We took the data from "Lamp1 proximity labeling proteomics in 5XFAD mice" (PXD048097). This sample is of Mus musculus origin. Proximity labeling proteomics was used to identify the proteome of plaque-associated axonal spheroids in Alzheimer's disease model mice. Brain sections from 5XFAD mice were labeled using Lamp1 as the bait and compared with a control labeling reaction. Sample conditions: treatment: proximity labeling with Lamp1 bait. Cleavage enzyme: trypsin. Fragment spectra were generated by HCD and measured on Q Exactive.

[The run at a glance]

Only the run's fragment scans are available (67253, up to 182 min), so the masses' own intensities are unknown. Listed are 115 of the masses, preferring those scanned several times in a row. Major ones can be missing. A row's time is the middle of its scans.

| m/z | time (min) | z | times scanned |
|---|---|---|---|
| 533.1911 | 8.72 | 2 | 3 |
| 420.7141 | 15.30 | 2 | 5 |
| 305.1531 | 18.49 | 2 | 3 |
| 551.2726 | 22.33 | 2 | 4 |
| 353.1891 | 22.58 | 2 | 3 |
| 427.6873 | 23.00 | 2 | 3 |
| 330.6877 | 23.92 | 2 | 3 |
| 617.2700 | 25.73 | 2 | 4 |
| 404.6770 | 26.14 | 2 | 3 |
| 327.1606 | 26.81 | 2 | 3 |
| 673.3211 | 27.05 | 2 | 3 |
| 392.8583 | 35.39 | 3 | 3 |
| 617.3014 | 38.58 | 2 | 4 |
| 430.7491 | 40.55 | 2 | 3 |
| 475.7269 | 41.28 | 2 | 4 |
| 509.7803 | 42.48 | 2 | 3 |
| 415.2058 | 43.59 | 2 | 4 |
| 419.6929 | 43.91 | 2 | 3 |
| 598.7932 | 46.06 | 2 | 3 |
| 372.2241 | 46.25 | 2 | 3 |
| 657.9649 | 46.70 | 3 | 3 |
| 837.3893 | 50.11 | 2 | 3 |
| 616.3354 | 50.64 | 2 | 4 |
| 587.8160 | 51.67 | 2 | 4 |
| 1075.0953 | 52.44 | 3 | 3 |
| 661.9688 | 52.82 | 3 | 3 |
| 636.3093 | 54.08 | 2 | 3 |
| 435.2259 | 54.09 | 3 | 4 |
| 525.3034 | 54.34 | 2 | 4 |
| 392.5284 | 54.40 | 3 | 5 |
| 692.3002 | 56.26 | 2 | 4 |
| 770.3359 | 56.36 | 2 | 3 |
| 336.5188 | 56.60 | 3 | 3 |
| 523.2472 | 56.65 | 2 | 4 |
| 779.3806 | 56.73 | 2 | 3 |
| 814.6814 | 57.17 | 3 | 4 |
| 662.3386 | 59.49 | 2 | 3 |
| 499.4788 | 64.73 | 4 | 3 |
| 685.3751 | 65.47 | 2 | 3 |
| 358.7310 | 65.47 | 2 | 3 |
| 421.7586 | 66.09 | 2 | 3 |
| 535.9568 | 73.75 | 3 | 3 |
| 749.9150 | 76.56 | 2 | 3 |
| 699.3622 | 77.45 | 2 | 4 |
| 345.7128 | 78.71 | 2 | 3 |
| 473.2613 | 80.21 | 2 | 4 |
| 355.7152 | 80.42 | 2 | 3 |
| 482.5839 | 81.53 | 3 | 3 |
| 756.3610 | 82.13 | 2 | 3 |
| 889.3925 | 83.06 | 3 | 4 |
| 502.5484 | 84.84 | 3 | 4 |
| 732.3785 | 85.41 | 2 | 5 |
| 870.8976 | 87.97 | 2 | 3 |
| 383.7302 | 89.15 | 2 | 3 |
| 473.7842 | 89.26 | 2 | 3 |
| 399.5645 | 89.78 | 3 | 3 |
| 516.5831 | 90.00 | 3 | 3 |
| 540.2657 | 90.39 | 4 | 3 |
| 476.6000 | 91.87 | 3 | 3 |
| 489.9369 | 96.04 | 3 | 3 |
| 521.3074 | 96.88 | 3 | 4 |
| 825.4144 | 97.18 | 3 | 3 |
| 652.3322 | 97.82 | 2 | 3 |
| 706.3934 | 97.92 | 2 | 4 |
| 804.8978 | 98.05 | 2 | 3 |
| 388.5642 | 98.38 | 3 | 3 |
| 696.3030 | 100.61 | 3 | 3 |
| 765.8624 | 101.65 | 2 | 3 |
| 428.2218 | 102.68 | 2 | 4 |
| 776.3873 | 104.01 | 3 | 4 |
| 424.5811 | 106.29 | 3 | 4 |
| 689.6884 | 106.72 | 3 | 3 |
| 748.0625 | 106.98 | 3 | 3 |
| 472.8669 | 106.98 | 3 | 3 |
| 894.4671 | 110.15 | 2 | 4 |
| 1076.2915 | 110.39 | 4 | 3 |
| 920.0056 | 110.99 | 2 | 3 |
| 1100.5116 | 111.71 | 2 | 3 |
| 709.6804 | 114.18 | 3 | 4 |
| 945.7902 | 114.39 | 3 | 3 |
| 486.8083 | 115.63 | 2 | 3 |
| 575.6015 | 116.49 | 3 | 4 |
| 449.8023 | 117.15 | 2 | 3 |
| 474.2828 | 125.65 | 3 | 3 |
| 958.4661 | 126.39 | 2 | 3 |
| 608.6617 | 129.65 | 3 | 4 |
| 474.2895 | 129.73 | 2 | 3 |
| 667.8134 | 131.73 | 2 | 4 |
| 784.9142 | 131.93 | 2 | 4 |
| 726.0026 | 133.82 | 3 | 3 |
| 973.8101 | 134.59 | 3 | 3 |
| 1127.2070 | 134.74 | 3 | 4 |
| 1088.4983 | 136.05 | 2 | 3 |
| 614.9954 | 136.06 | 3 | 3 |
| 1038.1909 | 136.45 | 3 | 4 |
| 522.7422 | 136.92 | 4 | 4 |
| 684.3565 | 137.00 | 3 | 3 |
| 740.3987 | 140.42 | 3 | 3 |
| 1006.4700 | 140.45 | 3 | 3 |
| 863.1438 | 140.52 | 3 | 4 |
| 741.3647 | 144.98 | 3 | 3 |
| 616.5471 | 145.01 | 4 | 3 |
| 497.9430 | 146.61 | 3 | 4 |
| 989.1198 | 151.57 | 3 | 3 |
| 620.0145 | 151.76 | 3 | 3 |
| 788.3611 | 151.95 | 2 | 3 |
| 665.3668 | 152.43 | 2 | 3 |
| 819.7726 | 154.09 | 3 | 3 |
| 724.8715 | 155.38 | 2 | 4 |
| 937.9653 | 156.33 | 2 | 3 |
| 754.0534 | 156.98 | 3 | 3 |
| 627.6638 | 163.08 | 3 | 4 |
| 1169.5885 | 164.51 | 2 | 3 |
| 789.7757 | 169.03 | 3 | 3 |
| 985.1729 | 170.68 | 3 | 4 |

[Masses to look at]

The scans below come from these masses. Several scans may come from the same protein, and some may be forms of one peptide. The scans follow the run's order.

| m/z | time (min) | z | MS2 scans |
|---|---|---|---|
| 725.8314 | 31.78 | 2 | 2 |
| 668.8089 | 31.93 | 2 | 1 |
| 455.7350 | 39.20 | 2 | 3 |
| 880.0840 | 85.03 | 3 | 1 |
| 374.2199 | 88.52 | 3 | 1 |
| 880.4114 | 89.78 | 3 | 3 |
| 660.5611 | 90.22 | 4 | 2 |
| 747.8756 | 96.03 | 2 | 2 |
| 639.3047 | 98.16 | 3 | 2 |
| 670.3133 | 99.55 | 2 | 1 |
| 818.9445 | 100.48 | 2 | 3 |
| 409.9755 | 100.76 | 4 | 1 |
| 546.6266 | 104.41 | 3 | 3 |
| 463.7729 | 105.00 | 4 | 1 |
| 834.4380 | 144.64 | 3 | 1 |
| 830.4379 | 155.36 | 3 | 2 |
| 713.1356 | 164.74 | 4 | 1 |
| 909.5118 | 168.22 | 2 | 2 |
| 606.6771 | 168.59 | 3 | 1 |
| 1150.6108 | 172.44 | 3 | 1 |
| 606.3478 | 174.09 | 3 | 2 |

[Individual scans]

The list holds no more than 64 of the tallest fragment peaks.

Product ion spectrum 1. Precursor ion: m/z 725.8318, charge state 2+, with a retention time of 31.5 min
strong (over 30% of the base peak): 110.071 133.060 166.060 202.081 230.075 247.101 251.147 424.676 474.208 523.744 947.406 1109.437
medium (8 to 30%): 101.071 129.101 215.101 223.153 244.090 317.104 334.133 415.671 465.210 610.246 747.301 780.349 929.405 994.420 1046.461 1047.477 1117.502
Rank 1: LHDEDHTVVASNN - secure
Source protein: Propionyl-CoA carboxylase alpha chain, mitochondrial (Pcca, Q91ZA3)
Peak labels:
133.060,y1
247.101,y2
334.133,y3
251.147,b2
610.246,b5
747.301,b6
424.676,b7^2
947.406,b8
474.208,b8^2
523.744,b9^2
230.075,y2-17
317.104,y3-17
415.671,b7-18^2
929.405,b8-18
465.210,b8-18^2
223.153,a2
202.081,internal SN
110.071,immonium H

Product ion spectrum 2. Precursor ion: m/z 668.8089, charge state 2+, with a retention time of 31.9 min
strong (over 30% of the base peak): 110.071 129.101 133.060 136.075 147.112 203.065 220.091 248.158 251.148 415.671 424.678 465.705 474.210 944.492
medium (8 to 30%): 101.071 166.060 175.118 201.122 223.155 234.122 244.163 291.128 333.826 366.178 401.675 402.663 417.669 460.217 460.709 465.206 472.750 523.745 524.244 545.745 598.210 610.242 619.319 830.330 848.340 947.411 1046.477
Compared with scan 1, this peptide measures about 114.05 Da lighter. Shared peaks include that scan's b2, b5, b7^2, b8, b8^2, b9^2 and y1. Moved by the same mass: scan 1's y3 to 220.091 (y2 here).
Rank 1: LHDEDHTVVASN - secure
Source protein: Propionyl-CoA carboxylase alpha chain, mitochondrial (Pcca, Q91ZA3)
Peak labels:
133.060,y1
220.091,y2
291.128,y3
251.148,b2
366.178,b3
610.242,b5
848.340,b7
424.678,b7^2
947.411,b8
474.210,b8^2
1046.477,b9
523.745,b9^2
203.065,y2-17
830.330,b7-18
415.671,b7-18^2
465.206,b8-18^2
223.155,a2
201.122,internal TV
110.071,immonium H

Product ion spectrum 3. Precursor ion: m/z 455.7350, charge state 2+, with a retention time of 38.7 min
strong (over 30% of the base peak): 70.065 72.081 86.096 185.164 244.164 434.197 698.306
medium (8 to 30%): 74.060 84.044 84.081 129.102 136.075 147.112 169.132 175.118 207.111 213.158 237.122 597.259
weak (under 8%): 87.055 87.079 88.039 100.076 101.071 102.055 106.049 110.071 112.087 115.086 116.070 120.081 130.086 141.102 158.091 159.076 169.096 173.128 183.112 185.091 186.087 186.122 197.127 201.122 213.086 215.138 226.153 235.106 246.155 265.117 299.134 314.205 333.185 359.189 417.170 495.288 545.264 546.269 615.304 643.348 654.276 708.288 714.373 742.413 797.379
Rank 1: LVTYGSDR - secure
Source protein: Propionyl-CoA carboxylase alpha chain, mitochondrial (Pcca, Q91ZA3)
Peak labels:
175.118,y1
434.197,y4
597.259,y5
299.134,y5^2
698.306,y6
797.379,y7
213.158,b2
314.205,b3
158.091,y1-17
417.170,y4-17
185.164,a2
173.128,internal VT-28
183.112,internal VT-18
201.122,internal VT
237.122,internal TY-28
265.117,internal TY
72.081,immonium V
74.060,immonium T
86.096,immonium L/I
88.039,immonium D
112.087,immonium R-17
136.075,immonium Y

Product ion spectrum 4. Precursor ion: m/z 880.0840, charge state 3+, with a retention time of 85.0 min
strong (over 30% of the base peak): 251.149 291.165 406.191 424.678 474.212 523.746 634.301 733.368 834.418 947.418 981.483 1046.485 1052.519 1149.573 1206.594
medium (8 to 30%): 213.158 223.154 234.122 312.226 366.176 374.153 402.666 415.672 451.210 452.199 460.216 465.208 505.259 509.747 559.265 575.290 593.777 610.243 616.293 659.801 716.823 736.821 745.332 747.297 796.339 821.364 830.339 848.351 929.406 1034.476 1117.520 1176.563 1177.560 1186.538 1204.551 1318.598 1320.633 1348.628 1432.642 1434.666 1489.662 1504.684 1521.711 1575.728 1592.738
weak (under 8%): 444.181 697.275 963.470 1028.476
Against scan 1, this peptide measures about 1187.58 Da heavier. Recurring here: that scan's b2, b5, b6, b7^2, b8, b8^2 and b9^2. Shifted by that mass: that scan's y1 to 1320.633 (y13 here), y2 to 1434.666 (y14 here), y3 to 1521.711 (y15 here).
Rank 1: LHDEDHTVVASNNGPAFTVEVDGSK - secure
Source protein: Propionyl-CoA carboxylase alpha chain, mitochondrial (Pcca, Q91ZA3)
Peak labels:
291.165,y3
406.191,y4
505.259,y5
634.301,y6
733.368,y7
834.418,y8
981.483,y9
1052.519,y10
1149.573,y11
575.290,y11^2
1206.594,y12
1320.633,y13
1434.666,y14
1521.711,y15
1592.738,y16
251.149,b2
366.176,b3
610.243,b5
747.297,b6
374.153,b6^2
848.351,b7
424.678,b7^2
947.418,b8
474.212,b8^2
1046.485,b9
523.746,b9^2
1117.520,b10
559.265,b10^2
1204.551,b11
1318.598,b12
659.801,b12^2
1432.642,b13
716.823,b13^2
1489.662,b14
745.332,b14^2
616.293,y6-18
963.470,y9-18
1504.684,y15-17
1575.728,y16-17
830.339,b7-18
415.672,b7-18^2
929.406,b8-18
465.208,b8-18^2
1028.476,b9-18
1186.538,b11-18
593.777,b11-18^2
736.821,b14-17^2
223.154,a2
1176.563,a11
1177.560,a11 13C

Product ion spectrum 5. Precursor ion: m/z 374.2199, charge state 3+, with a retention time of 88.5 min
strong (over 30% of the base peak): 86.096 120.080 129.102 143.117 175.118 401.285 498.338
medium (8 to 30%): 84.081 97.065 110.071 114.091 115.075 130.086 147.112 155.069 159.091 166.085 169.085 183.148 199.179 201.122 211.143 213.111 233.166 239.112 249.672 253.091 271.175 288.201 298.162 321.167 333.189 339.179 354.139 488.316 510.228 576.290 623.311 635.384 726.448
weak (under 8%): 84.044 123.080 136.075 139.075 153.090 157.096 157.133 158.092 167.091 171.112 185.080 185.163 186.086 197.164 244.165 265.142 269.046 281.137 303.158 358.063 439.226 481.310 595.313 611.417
Rank 1: GVTHN(deam)IPLLR - secure
Source protein: Propionyl-CoA carboxylase alpha chain, mitochondrial (Pcca, Q91ZA3)
Peak labels:
175.118,y1
288.201,y2
401.285,y3
498.338,y4
249.672,y4^2
611.417,y5
726.448,y6
157.096,b2
510.228,b5
623.311,b6
158.092,y1-17
271.175,y2-17
481.310,y4-17
303.158,b6-18^2
129.102,a2
595.313,a6
183.148,internal IP-28
201.122,internal VT
211.143,internal IP
239.112,internal TH
253.091,internal HN(deam)
354.139,internal THN(deam)
86.096,immonium L/I
110.071,immonium H

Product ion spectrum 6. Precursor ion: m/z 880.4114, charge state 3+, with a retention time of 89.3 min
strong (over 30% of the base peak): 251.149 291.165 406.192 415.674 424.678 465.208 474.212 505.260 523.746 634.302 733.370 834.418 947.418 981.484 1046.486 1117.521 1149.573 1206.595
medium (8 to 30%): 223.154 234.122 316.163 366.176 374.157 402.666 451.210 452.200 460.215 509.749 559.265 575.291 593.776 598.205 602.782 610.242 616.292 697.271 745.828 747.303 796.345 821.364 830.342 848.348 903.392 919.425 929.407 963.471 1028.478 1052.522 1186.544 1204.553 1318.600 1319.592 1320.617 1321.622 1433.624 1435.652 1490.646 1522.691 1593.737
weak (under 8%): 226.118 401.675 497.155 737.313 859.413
Relative to scan 4, this peptide measures about 0.98 Da heavier. Shared peaks include that scan's y6, y7, y8, y9, y10, y11, y11^2 and y12. Shifted by that mass, divided by the ion's charge: scan 4's b13 to 1433.624, b14 to 1490.646, b14^2 to 745.828, y13 to 1321.622, y14 to 1435.652.
Rank 1: LHDEDHTVVASNN(deam)GPAFTVEVDGSK - probable
Source protein: Propionyl-CoA carboxylase alpha chain, mitochondrial (Pcca, Q91ZA3)
Peak labels:
291.165,y3
406.192,y4
505.260,y5
634.302,y6
733.370,y7
834.418,y8
981.484,y9
1052.522,y10
1149.573,y11
575.291,y11^2
1206.595,y12
1321.622,y13
1435.652,y14
1522.691,y15
1593.737,y16
251.149,b2
366.176,b3
610.242,b5
747.303,b6
374.157,b6^2
848.348,b7
424.678,b7^2
947.418,b8
474.212,b8^2
1046.486,b9
523.746,b9^2
1117.521,b10
559.265,b10^2
1204.553,b11
602.782,b11^2
1318.600,b12
1433.624,b13
1490.646,b14
745.828,b14^2
616.292,y6-18
963.471,y9-18
830.342,b7-18
415.674,b7-18^2
929.407,b8-18
465.208,b8-18^2
1028.478,b9-18
1186.544,b11-18
593.776,b11-18^2
737.313,b14-17^2
821.364,b16-17^2
223.154,a2
919.425,a8
226.118,internal GPA
316.163,internal PAF

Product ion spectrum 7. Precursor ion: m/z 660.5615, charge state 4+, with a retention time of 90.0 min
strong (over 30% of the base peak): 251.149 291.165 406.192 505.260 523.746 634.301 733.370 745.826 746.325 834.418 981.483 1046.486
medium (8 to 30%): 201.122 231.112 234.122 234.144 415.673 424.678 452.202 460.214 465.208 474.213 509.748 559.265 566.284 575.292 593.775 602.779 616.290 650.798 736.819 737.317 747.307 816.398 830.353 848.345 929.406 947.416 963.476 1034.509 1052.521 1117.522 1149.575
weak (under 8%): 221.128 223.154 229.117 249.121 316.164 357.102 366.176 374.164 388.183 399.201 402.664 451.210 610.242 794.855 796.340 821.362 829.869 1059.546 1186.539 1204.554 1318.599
The same neutral mass as scan 6, in a different charge state. Shared peaks include scan 6's y5, y6, y7, y8, y9, y10, y11 and y11^2.
Rank 1: LHDEDHTVVASNN(deam)GPAFTVEVDGSK - probable; LHDEDHTVVASN(deam)NGPAFTVEVDGSK - outside chance
Source protein: Propionyl-CoA carboxylase alpha chain, mitochondrial (Pcca, Q91ZA3)
Peak labels, taking the likeliest candidate:
234.144,y2
291.165,y3
406.192,y4
505.260,y5
634.301,y6
733.370,y7
834.418,y8
981.483,y9
1052.521,y10
1149.575,y11
575.292,y11^2
251.149,b2
366.176,b3
610.242,b5
747.307,b6
848.345,b7
424.678,b7^2
947.416,b8
474.213,b8^2
1046.486,b9
523.746,b9^2
1117.522,b10
559.265,b10^2
1204.554,b11
602.779,b11^2
1318.599,b12
745.826,b14^2
829.869,b16^2
388.183,y4-18
616.290,y6-18
816.398,y8-18
963.476,y9-18
1034.509,y10-18
566.284,y11-18^2
415.673,b7-18^2
929.406,b8-18
465.208,b8-18^2
1186.539,b11-18
593.775,b11-18^2
650.798,b12-18^2
736.819,b14-18^2
737.317,b14-17^2
821.362,b16-17^2
223.154,a2
201.122,internal TV
221.128,internal FT-28
229.117,internal VE
231.112,internal FT-18
249.121,internal FT
316.164,internal PAF
746.325,b14^2 13C

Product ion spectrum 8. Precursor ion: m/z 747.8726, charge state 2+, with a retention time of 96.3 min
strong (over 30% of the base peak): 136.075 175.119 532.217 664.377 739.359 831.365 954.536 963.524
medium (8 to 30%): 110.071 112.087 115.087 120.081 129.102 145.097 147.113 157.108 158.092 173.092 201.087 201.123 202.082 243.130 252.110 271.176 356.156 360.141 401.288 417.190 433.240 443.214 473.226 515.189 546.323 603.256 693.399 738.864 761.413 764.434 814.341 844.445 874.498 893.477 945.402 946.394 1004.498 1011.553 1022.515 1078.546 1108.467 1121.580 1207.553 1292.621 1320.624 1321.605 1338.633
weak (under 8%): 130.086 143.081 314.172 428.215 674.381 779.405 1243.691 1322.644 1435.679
Rank 1: RMEDALDNYVIR - secure
Source protein: Propionyl-CoA carboxylase alpha chain, mitochondrial (Pcca, Q91ZA3)
Peak labels:
175.119,y1
664.377,y5
779.405,y6
963.524,y8
1078.546,y9
1338.633,y11
417.190,b3
532.217,b4
603.256,b5
831.365,b7
945.402,b8
1108.467,b9
1320.624,b11
157.108,y1-18
158.092,y1-17
271.176,y2-17
1321.605,y11-17
515.189,b4-17
814.341,b7-17
1292.621,a11
738.864,precursor-18^2
739.359,precursor-17^2
112.087,immonium R-17
136.075,immonium Y
Likely co-fragmented peptide: TASNVEEAFINTAK, charge 2, m/z 747.88; its peaks: y1 147.113, b2 173.092, y4 433.240, y5 546.323, y7 764.434, y8 893.477, y9 1022.515, y10 1121.580

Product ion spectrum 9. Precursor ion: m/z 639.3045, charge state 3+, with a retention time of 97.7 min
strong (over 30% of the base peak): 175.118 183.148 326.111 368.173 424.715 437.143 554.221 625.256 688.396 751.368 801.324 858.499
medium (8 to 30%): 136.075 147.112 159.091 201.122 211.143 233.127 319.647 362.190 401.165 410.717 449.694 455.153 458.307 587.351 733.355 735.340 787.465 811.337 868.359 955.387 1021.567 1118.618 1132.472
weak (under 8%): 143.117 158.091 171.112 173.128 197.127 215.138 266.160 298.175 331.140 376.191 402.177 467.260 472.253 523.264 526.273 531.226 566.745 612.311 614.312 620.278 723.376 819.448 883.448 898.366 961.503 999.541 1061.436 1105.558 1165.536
Rank 1: HKQEDIPISGWAVEC(triox)R - probable
Source protein: Propionyl-CoA carboxylase alpha chain, mitochondrial (Pcca, Q91ZA3)
Peak labels:
175.118,y1
326.111,y2
455.153,y3
554.221,y4
625.256,y5
811.337,y6
868.359,y7
955.387,y8
1165.536,y10
266.160,b2
523.264,b4
319.647,b5^2
751.368,b6
376.191,b6^2
424.715,b7^2
961.503,b8
1105.558,b10
158.091,y1-17
437.143,y3-18
620.278,b5-18
733.355,b6-18
472.253,b8-18^2
723.376,a6
143.117,internal AV-28
171.112,internal AV
173.128,internal IS-28
183.148,internal IP-28
201.122,internal IS
211.143,internal IP
298.175,internal PIS
331.140,internal SGW
402.177,internal SGWA
612.311,internal PISGWA
159.091,immonium W

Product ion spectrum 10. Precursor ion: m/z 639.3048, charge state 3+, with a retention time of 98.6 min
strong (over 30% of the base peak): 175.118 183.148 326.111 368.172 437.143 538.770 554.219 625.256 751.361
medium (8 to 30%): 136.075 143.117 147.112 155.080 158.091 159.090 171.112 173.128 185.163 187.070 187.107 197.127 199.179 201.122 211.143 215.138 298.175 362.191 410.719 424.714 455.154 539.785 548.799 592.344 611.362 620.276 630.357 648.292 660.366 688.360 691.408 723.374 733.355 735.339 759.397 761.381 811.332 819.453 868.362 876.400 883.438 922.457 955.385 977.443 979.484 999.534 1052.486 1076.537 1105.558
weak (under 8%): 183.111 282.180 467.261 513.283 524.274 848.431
Same precursor as scan 9. Shared peaks include that scan's y1, y2, y3, y4, y5, y6, y7 and y8.
Rank 1: HKQEDIPISGWAVEC(triox)R - probable
Source protein: Propionyl-CoA carboxylase alpha chain, mitochondrial (Pcca, Q91ZA3)
Peak labels:
175.118,y1
326.111,y2
455.154,y3
554.219,y4
625.256,y5
811.332,y6
868.362,y7
955.385,y8
751.361,b6
848.431,b7
424.714,b7^2
1105.558,b10
158.091,y1-17
437.143,y3-18
620.276,b5-18
733.355,b6-18
723.374,a6
143.117,internal AV-28
171.112,internal AV
173.128,internal IS-28
183.111,internal IS-18
183.148,internal IP-28
201.122,internal IS
211.143,internal IP
298.175,internal PIS
159.090,immonium W

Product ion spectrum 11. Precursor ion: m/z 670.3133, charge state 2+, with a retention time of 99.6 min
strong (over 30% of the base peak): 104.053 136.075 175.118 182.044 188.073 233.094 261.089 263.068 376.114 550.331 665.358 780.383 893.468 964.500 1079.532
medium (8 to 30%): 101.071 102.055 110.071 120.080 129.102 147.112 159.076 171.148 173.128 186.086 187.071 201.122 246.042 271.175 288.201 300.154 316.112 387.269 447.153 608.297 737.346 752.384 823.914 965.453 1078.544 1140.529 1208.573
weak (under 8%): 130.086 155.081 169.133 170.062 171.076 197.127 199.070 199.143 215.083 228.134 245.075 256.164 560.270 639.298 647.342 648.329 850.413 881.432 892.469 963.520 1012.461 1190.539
Rank 1: MEDALDN(deam)YVIR - secure
Source protein: Propionyl-CoA carboxylase alpha chain, mitochondrial (Pcca, Q91ZA3)
Peak labels:
175.118,y1
288.201,y2
387.269,y3
550.331,y4
665.358,y5
780.383,y6
893.468,y7
964.500,y8
1079.532,y9
1208.573,y10
261.089,b2
376.114,b3
447.153,b4
271.175,y2-17
648.329,y5-17
233.094,a2
159.076,internal DA-28
187.071,internal DA
245.075,internal ED
300.154,internal DAL
316.112,internal EDA
102.055,immonium E
104.053,immonium M
136.075,immonium Y

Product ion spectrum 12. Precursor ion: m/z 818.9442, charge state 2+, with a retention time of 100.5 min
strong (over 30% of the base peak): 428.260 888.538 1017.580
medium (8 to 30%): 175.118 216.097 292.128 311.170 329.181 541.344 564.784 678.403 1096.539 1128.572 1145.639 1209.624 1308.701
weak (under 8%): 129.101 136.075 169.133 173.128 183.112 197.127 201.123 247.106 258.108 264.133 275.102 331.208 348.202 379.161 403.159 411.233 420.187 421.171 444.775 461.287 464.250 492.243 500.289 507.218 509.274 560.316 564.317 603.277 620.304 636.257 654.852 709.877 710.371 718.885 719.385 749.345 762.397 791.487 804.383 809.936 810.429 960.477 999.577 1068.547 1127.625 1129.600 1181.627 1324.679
Rank 1: LSQYQEPIHLPGVR - secure
Source protein: Propionyl-CoA carboxylase alpha chain, mitochondrial (Pcca, Q91ZA3)
Peak labels:
175.118,y1
331.208,y3
428.260,y4
541.344,y5
678.403,y6
791.487,y7
888.538,y8
444.775,y8^2
1017.580,y9
1145.639,y10
1308.701,y11
654.852,y11^2
718.885,y12^2
762.397,y13^2
201.123,b2
329.181,b3
492.243,b4
620.304,b5
749.345,b6
1096.539,b9
1209.624,b10
411.233,y4-17
999.577,y9-18
500.289,y9-18^2
1127.625,y10-18
564.317,y10-18^2
709.877,y12-18^2
710.371,y12-17^2
183.112,b2-18
311.170,b3-18
603.277,b5-17
173.128,a2
464.250,a4
1068.547,a9
1181.627,a10
809.936,precursor-18^2
810.429,precursor-17^2
216.097,internal SQ
258.108,internal QE
264.133,internal QY-28
292.128,internal QY
348.202,internal PIH
379.161,internal SQY
403.159,internal YQE-18
420.187,internal QYQ
421.171,internal YQE
461.287,internal PIHL
507.218,internal SQYQ
136.075,immonium Y
719.385,y12^2 13C

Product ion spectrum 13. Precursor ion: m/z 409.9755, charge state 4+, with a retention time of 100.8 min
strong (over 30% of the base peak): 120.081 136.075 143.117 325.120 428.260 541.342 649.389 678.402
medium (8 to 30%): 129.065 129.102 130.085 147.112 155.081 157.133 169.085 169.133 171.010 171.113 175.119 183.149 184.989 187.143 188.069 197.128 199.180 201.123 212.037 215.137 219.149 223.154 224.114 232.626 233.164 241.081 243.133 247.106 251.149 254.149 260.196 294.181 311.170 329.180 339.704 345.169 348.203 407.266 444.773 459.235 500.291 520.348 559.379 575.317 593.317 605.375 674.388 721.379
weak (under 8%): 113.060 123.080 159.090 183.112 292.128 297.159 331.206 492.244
The same neutral mass as scan 12, at another charge and at about the same time. Shared peaks include scan 12's b3, b4, y1, y3, y4, y5, y6 and y8^2.
Rank 1: LSQYQEPIHLPGVR - secure
Source protein: Propionyl-CoA carboxylase alpha chain, mitochondrial (Pcca, Q91ZA3)
Peak labels:
175.119,y1
331.206,y3
428.260,y4
541.342,y5
678.402,y6
339.704,y6^2
444.773,y8^2
201.123,b2
329.180,b3
492.244,b4
500.291,y9-18^2
183.112,b2-18
311.170,b3-18
254.149,internal PGV
348.203,internal PIH
136.075,immonium Y

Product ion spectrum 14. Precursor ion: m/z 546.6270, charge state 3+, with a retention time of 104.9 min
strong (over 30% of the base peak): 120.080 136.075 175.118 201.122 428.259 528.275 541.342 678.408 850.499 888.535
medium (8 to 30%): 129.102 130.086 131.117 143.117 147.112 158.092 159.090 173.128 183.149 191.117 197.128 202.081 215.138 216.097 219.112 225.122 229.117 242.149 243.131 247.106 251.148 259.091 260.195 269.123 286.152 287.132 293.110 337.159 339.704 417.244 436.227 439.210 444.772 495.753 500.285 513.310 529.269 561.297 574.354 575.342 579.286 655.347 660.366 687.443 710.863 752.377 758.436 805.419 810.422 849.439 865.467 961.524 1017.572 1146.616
Compared with scan 12, the neutral mass is about 0.99 Da heavier. Shared peaks include that scan's b2, y1, y4, y5, y6, y8, y8^2 and y9. Shifted by that mass, divided by the ion's charge: scan 12's y10 to 1146.616, y11^2 to 655.347.
Rank 1: LSQYQ(deam)EPIHLPGVR - secure
Source protein: Propionyl-CoA carboxylase alpha chain, mitochondrial (Pcca, Q91ZA3)
Peak labels:
175.118,y1
428.259,y4
541.342,y5
678.408,y6
339.704,y6^2
888.535,y8
444.772,y8^2
1017.572,y9
1146.616,y10
655.347,y11^2
201.122,b2
158.092,y1-17
500.285,y9-18^2
710.863,y12-17^2
173.128,a2
136.075,immonium Y

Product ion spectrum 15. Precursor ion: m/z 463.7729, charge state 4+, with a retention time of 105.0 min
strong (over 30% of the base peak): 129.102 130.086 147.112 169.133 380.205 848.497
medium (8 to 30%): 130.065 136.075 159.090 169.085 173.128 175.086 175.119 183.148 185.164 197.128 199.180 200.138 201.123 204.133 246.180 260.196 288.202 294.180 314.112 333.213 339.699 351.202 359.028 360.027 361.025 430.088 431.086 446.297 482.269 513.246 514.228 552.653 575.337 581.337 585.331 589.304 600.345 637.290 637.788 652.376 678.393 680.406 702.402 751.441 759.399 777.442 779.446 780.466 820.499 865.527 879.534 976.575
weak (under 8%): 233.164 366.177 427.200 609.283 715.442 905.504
Rank 1: VPVIRPDVAKW(ox)ELSVK - uncertain
Source protein: Propionyl-CoA carboxylase alpha chain, mitochondrial (Pcca, Q91ZA3), if the peptide is right
Peak labels:
147.112,y1
246.180,y2
333.213,y3
446.297,y4
575.337,y5
905.504,y7
552.653,y14^3
197.128,b2
129.102,y1-18
130.086,y1-17
759.399,y6-18
380.205,y6-18^2
169.133,a2
482.269,internal IRPD
678.393,internal PVIRPD
159.090,immonium W

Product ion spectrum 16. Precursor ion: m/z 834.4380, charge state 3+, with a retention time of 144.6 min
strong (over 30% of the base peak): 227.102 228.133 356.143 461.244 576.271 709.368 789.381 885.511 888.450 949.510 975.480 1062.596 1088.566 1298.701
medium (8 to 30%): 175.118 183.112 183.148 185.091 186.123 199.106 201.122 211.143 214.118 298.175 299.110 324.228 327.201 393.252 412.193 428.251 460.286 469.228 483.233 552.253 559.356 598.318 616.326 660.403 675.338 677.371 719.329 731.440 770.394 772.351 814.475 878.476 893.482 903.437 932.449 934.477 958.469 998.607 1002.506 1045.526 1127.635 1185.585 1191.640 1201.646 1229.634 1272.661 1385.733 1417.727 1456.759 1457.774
Rank 1: LNVTSTW(ox)NLASPLLSVNVDGTQR - favoured
Source protein: Propionyl-CoA carboxylase alpha chain, mitochondrial (Pcca, Q91ZA3), if the peptide is right
Peak labels:
175.118,y1
461.244,y4
576.271,y5
675.338,y6
789.381,y7
888.450,y8
975.480,y9
1088.566,y10
1201.646,y11
1298.701,y12
1385.733,y13
1456.759,y14
228.133,b2
327.201,b3
428.251,b4
616.326,b6
932.449,b8
1045.526,b9
772.351,y7-17
934.477,y17-18^2
598.318,b6-18
1185.585,b11-18
183.112,internal VT-18
183.148,internal PL-28
185.091,internal SP
186.123,internal NV-28
201.122,internal VT
211.143,internal PL
214.118,internal NV
298.175,internal SPL
324.228,internal PLL
1457.774,y14 13C

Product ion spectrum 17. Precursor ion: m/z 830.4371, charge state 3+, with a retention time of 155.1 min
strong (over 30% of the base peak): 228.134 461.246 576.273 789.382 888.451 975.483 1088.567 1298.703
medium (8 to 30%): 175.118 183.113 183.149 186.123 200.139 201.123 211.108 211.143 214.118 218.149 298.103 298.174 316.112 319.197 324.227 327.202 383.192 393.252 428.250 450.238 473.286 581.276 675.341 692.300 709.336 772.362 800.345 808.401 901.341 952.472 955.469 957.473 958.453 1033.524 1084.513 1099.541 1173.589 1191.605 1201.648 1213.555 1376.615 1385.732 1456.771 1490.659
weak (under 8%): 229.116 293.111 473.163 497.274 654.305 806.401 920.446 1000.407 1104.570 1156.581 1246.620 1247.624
Rank 1: LNVTSTW(kyn)NLASPLLSVNVDGTQR - probable
Source protein: Propionyl-CoA carboxylase alpha chain, mitochondrial (Pcca, Q91ZA3)
Peak labels:
175.118,y1
461.246,y4
576.273,y5
675.341,y6
789.382,y7
888.451,y8
975.483,y9
1088.567,y10
1201.648,y11
1298.703,y12
1385.732,y13
1456.771,y14
228.134,b2
327.202,b3
428.250,b4
806.401,b7
920.446,b8
1033.524,b9
1104.570,b10
1191.605,b11
772.362,y7-17
957.473,y9-18
958.453,y9-17
211.108,b2-17
497.274,b5-18
1173.589,b11-18
200.139,a2
183.113,internal VT-18
183.149,internal PL-28
186.123,internal NV-28
201.123,internal VT
211.143,internal PL
214.118,internal NV
298.174,internal SPL
324.227,internal PLL

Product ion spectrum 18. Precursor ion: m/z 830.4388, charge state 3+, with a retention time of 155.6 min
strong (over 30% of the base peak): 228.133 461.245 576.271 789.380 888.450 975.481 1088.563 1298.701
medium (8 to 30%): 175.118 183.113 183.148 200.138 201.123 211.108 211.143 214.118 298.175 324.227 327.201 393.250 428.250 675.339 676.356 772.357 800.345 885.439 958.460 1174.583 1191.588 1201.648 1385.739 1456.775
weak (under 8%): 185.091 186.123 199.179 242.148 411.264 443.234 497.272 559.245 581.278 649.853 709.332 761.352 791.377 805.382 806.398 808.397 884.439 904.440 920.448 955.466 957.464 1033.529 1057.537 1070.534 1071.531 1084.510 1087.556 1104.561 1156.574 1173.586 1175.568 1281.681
The same precursor as scan 17. Shared peaks include that scan's y7, y8, y9, y10, y11, y12, y13 and y14.
Rank 1: LNVTSTW(kyn)NLASPLLSVNVDGTQR - probable
Source protein: Propionyl-CoA carboxylase alpha chain, mitochondrial (Pcca, Q91ZA3)
Peak labels:
175.118,y1
461.245,y4
576.271,y5
675.339,y6
789.380,y7
888.450,y8
975.481,y9
1088.563,y10
1201.648,y11
1298.701,y12
649.853,y12^2
1385.739,y13
1456.775,y14
228.133,b2
327.201,b3
428.250,b4
806.398,b7
920.448,b8
1033.529,b9
1104.561,b10
1191.588,b11
443.234,y4-18
559.245,y5-17
772.357,y7-17
957.464,y9-18
958.460,y9-17
1071.531,y10-17
1281.681,y12-17
211.108,b2-17
497.272,b5-18
1173.586,b11-18
200.138,a2
183.113,internal VT-18
183.148,internal PL-28
185.091,internal SP
186.123,internal NV-28
201.123,internal VT
211.143,internal PL
214.118,internal NV
298.175,internal SPL
324.227,internal PLL
1174.583,b11-18 13C

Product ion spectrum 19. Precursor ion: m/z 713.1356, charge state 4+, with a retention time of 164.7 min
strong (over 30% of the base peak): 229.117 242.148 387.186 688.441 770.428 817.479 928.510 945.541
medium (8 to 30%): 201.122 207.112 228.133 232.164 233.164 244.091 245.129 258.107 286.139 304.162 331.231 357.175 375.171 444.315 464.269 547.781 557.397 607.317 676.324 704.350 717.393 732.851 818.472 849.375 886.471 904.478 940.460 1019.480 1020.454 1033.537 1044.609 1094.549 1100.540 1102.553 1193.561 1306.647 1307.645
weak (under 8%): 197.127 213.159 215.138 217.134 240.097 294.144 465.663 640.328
Rank 1: no confident match

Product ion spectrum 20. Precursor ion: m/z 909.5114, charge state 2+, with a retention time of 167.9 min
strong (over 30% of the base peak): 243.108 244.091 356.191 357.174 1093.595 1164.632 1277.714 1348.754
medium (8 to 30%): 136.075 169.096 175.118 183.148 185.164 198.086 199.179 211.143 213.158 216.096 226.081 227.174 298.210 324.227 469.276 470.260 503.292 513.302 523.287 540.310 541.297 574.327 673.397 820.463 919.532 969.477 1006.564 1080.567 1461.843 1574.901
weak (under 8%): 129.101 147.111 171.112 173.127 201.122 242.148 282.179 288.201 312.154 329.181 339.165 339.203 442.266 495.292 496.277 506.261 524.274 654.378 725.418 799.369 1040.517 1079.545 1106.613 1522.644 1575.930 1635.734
Rank 1: N(deam)QLLAIASSVFVASQLR - uncertain; NQ(deam)LLAIASSVFVASQLR - uncertain
Source protein: Propionyl-CoA carboxylase alpha chain, mitochondrial (Pcca, Q91ZA3)
Peak labels, taking the likeliest candidate:
175.118,y1
288.201,y2
503.292,y4
574.327,y5
673.397,y6
820.463,y7
919.532,y8
1006.564,y9
1093.595,y10
1164.632,y11
1277.714,y12
1348.754,y13
1461.843,y14
244.091,b2
357.174,b3
470.260,b4
541.297,b5
654.378,b6
725.418,b7
226.081,b2-18
339.165,b3-18
523.287,b5-18
524.274,b5-17
216.096,a2
329.181,a3
442.266,a4
513.302,a5
171.112,internal VA
199.179,internal LL-28
227.174,internal LL
242.148,internal QL
298.210,internal LLA

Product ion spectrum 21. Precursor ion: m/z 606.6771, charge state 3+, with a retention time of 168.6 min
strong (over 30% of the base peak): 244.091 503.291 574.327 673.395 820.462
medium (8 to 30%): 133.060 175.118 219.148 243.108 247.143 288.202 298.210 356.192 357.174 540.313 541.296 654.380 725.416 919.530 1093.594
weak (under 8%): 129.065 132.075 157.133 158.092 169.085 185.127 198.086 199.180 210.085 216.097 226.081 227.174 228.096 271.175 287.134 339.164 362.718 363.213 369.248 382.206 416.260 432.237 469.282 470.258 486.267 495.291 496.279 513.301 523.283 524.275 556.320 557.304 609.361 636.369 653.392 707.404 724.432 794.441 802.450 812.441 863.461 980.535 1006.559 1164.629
Rank 1: N(deam)QLLAIASSVFVASQLR - probable; NQ(deam)LLAIASSVFVASQLR - outside chance
Source protein: Propionyl-CoA carboxylase alpha chain, mitochondrial (Pcca, Q91ZA3)
Peak labels, taking the likeliest candidate:
175.118,y1
288.202,y2
416.260,y3
503.291,y4
574.327,y5
673.395,y6
820.462,y7
919.530,y8
1006.559,y9
1093.594,y10
1164.629,y11
244.091,b2
357.174,b3
470.258,b4
541.296,b5
654.380,b6
725.416,b7
812.441,b8
158.092,y1-17
271.175,y2-17
486.267,y4-17
556.320,y5-18
557.304,y5-17
802.450,y7-18
226.081,b2-18
339.164,b3-18
523.283,b5-18
636.369,b6-18
707.404,b7-18
794.441,b8-18
980.535,b10-18
216.097,a2
513.301,a5
157.133,internal LA-28
185.127,internal LA
199.180,internal LL-28
219.148,internal VF-28
227.174,internal LL
247.143,internal VF
287.134,internal ASQ
298.210,internal LLA
369.248,internal LAIA

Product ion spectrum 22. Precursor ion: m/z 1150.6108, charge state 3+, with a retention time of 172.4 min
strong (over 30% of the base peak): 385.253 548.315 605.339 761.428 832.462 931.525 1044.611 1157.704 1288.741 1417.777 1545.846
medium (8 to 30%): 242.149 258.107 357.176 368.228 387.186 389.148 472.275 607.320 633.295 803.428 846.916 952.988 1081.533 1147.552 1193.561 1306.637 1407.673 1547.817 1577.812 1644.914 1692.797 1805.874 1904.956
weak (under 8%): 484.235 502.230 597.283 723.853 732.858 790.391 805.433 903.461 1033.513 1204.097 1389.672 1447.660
Rank 1: LQVEHPVTEC(cam)ITGLDLVQEMILVAK(fo)GYPLR - probable
Source protein: Propionyl-CoA carboxylase alpha chain, mitochondrial (Pcca, Q91ZA3)
Peak labels:
385.253,y3
548.315,y4
605.339,y5
761.428,y6
832.462,y7
931.525,y8
1044.611,y9
1157.704,y10
1288.741,y11
1417.777,y12
1545.846,y13
1644.914,y14
242.149,b2
607.320,b5
803.428,b7
1033.513,b9
1193.561,b10
597.283,b10^2
1306.637,b11
1407.673,b12
732.858,b13^2
1577.812,b14
1692.797,b15
846.916,b15^2
1805.874,b16
903.461,b16^2
1904.956,b17
952.988,b17^2
1081.533,b19^2
368.228,y3-17
1389.672,b12-18
1447.660,b13-17
723.853,b13-18^2
258.107,internal QE
357.176,internal QVE
387.186,internal TGLD
389.148,internal QEM
502.230,internal QEMI

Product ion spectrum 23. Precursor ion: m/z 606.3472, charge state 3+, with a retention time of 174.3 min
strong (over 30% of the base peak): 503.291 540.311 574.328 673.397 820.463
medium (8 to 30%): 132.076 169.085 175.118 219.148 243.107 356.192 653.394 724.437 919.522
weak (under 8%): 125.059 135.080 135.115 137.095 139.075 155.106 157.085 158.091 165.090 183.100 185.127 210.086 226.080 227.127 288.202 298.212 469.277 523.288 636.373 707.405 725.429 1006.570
Relative to scan 21, the neutral mass is about 0.99 Da lighter. Shared peaks include that scan's y1, y2, y4, y5, y6, y7 and y9. Moved by the same mass: scan 21's b2 to 243.107, b3 to 356.192, b4 to 469.277, b5 to 540.311, b6 to 653.394.
Rank 1: NQLLAIASSVFVASQLR - secure
Source protein: Propionyl-CoA carboxylase alpha chain, mitochondrial (Pcca, Q91ZA3)
Peak labels:
175.118,y1
288.202,y2
503.291,y4
574.328,y5
673.397,y6
820.463,y7
1006.570,y9
243.107,b2
356.192,b3
469.277,b4
540.311,b5
653.394,b6
724.437,b7
158.091,y1-17
226.080,b2-17
523.288,b5-17
636.373,b6-17
707.405,b7-17
185.127,internal LA
298.212,internal LLA

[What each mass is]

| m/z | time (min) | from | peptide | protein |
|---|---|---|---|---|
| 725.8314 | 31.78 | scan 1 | LHDEDHTVVASNN | Pcca |
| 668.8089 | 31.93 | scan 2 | LHDEDHTVVASN | Pcca |
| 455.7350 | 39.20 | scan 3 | LVTYGSDR | Pcca |
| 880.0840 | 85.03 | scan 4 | LHDEDHTVVASNNGPAFTVEVDGSK | Pcca |
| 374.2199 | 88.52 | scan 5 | GVTHN(deam)IPLLR | Pcca |
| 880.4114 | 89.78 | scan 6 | LHDEDHTVVASNN(deam)GPAFTVEVDGSK | Pcca |
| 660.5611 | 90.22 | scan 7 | LHDEDHTVVASNN(deam)GPAFTVEVDGSK (site uncertain) | Pcca |
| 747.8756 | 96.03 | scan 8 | RMEDALDNYVIR | Pcca |
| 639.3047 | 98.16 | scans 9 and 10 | HKQEDIPISGWAVEC(triox)R | Pcca |
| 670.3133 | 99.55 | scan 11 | MEDALDN(deam)YVIR | Pcca |
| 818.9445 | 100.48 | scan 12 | LSQYQEPIHLPGVR | Pcca |
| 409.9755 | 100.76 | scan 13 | LSQYQEPIHLPGVR | Pcca |
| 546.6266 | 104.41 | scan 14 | LSQYQ(deam)EPIHLPGVR | Pcca |
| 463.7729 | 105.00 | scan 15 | VPVIRPDVAKW(ox)ELSVK (only a guess) | Pcca, if the peptide is right |
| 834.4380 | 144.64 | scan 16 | LNVTSTW(ox)NLASPLLSVNVDGTQR (uncertain) | Pcca, if the peptide is right |
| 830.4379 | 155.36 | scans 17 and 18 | LNVTSTW(kyn)NLASPLLSVNVDGTQR | Pcca |
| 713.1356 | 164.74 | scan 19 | unassigned | - |
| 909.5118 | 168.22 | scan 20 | N(deam)QLLAIASSVFVASQLR (site uncertain) | Pcca |
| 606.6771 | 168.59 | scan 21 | N(deam)QLLAIASSVFVASQLR (site uncertain) | Pcca |
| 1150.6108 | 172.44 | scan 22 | LQVEHPVTEC(cam)ITGLDLVQEMILVAK(fo)GYPLR | Pcca |
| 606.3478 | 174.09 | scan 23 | NQLLAIASSVFVASQLR | Pcca |

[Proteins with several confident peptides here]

- Scans 1, 2, 3, 4, 5, 6, 7, 8, 9, 10, 11, 12, 13, 14, 17, 18, 20, 21, 22 and 23: 12 peptides of Propionyl-CoA carboxylase alpha chain, mitochondrial (Pcca, Q91ZA3). These scans cover residues 350-395, 413-426, 448-455, 461-482, 519-535 and 561-608 of its 724 residues. Scans 15 and 16 may belong here too.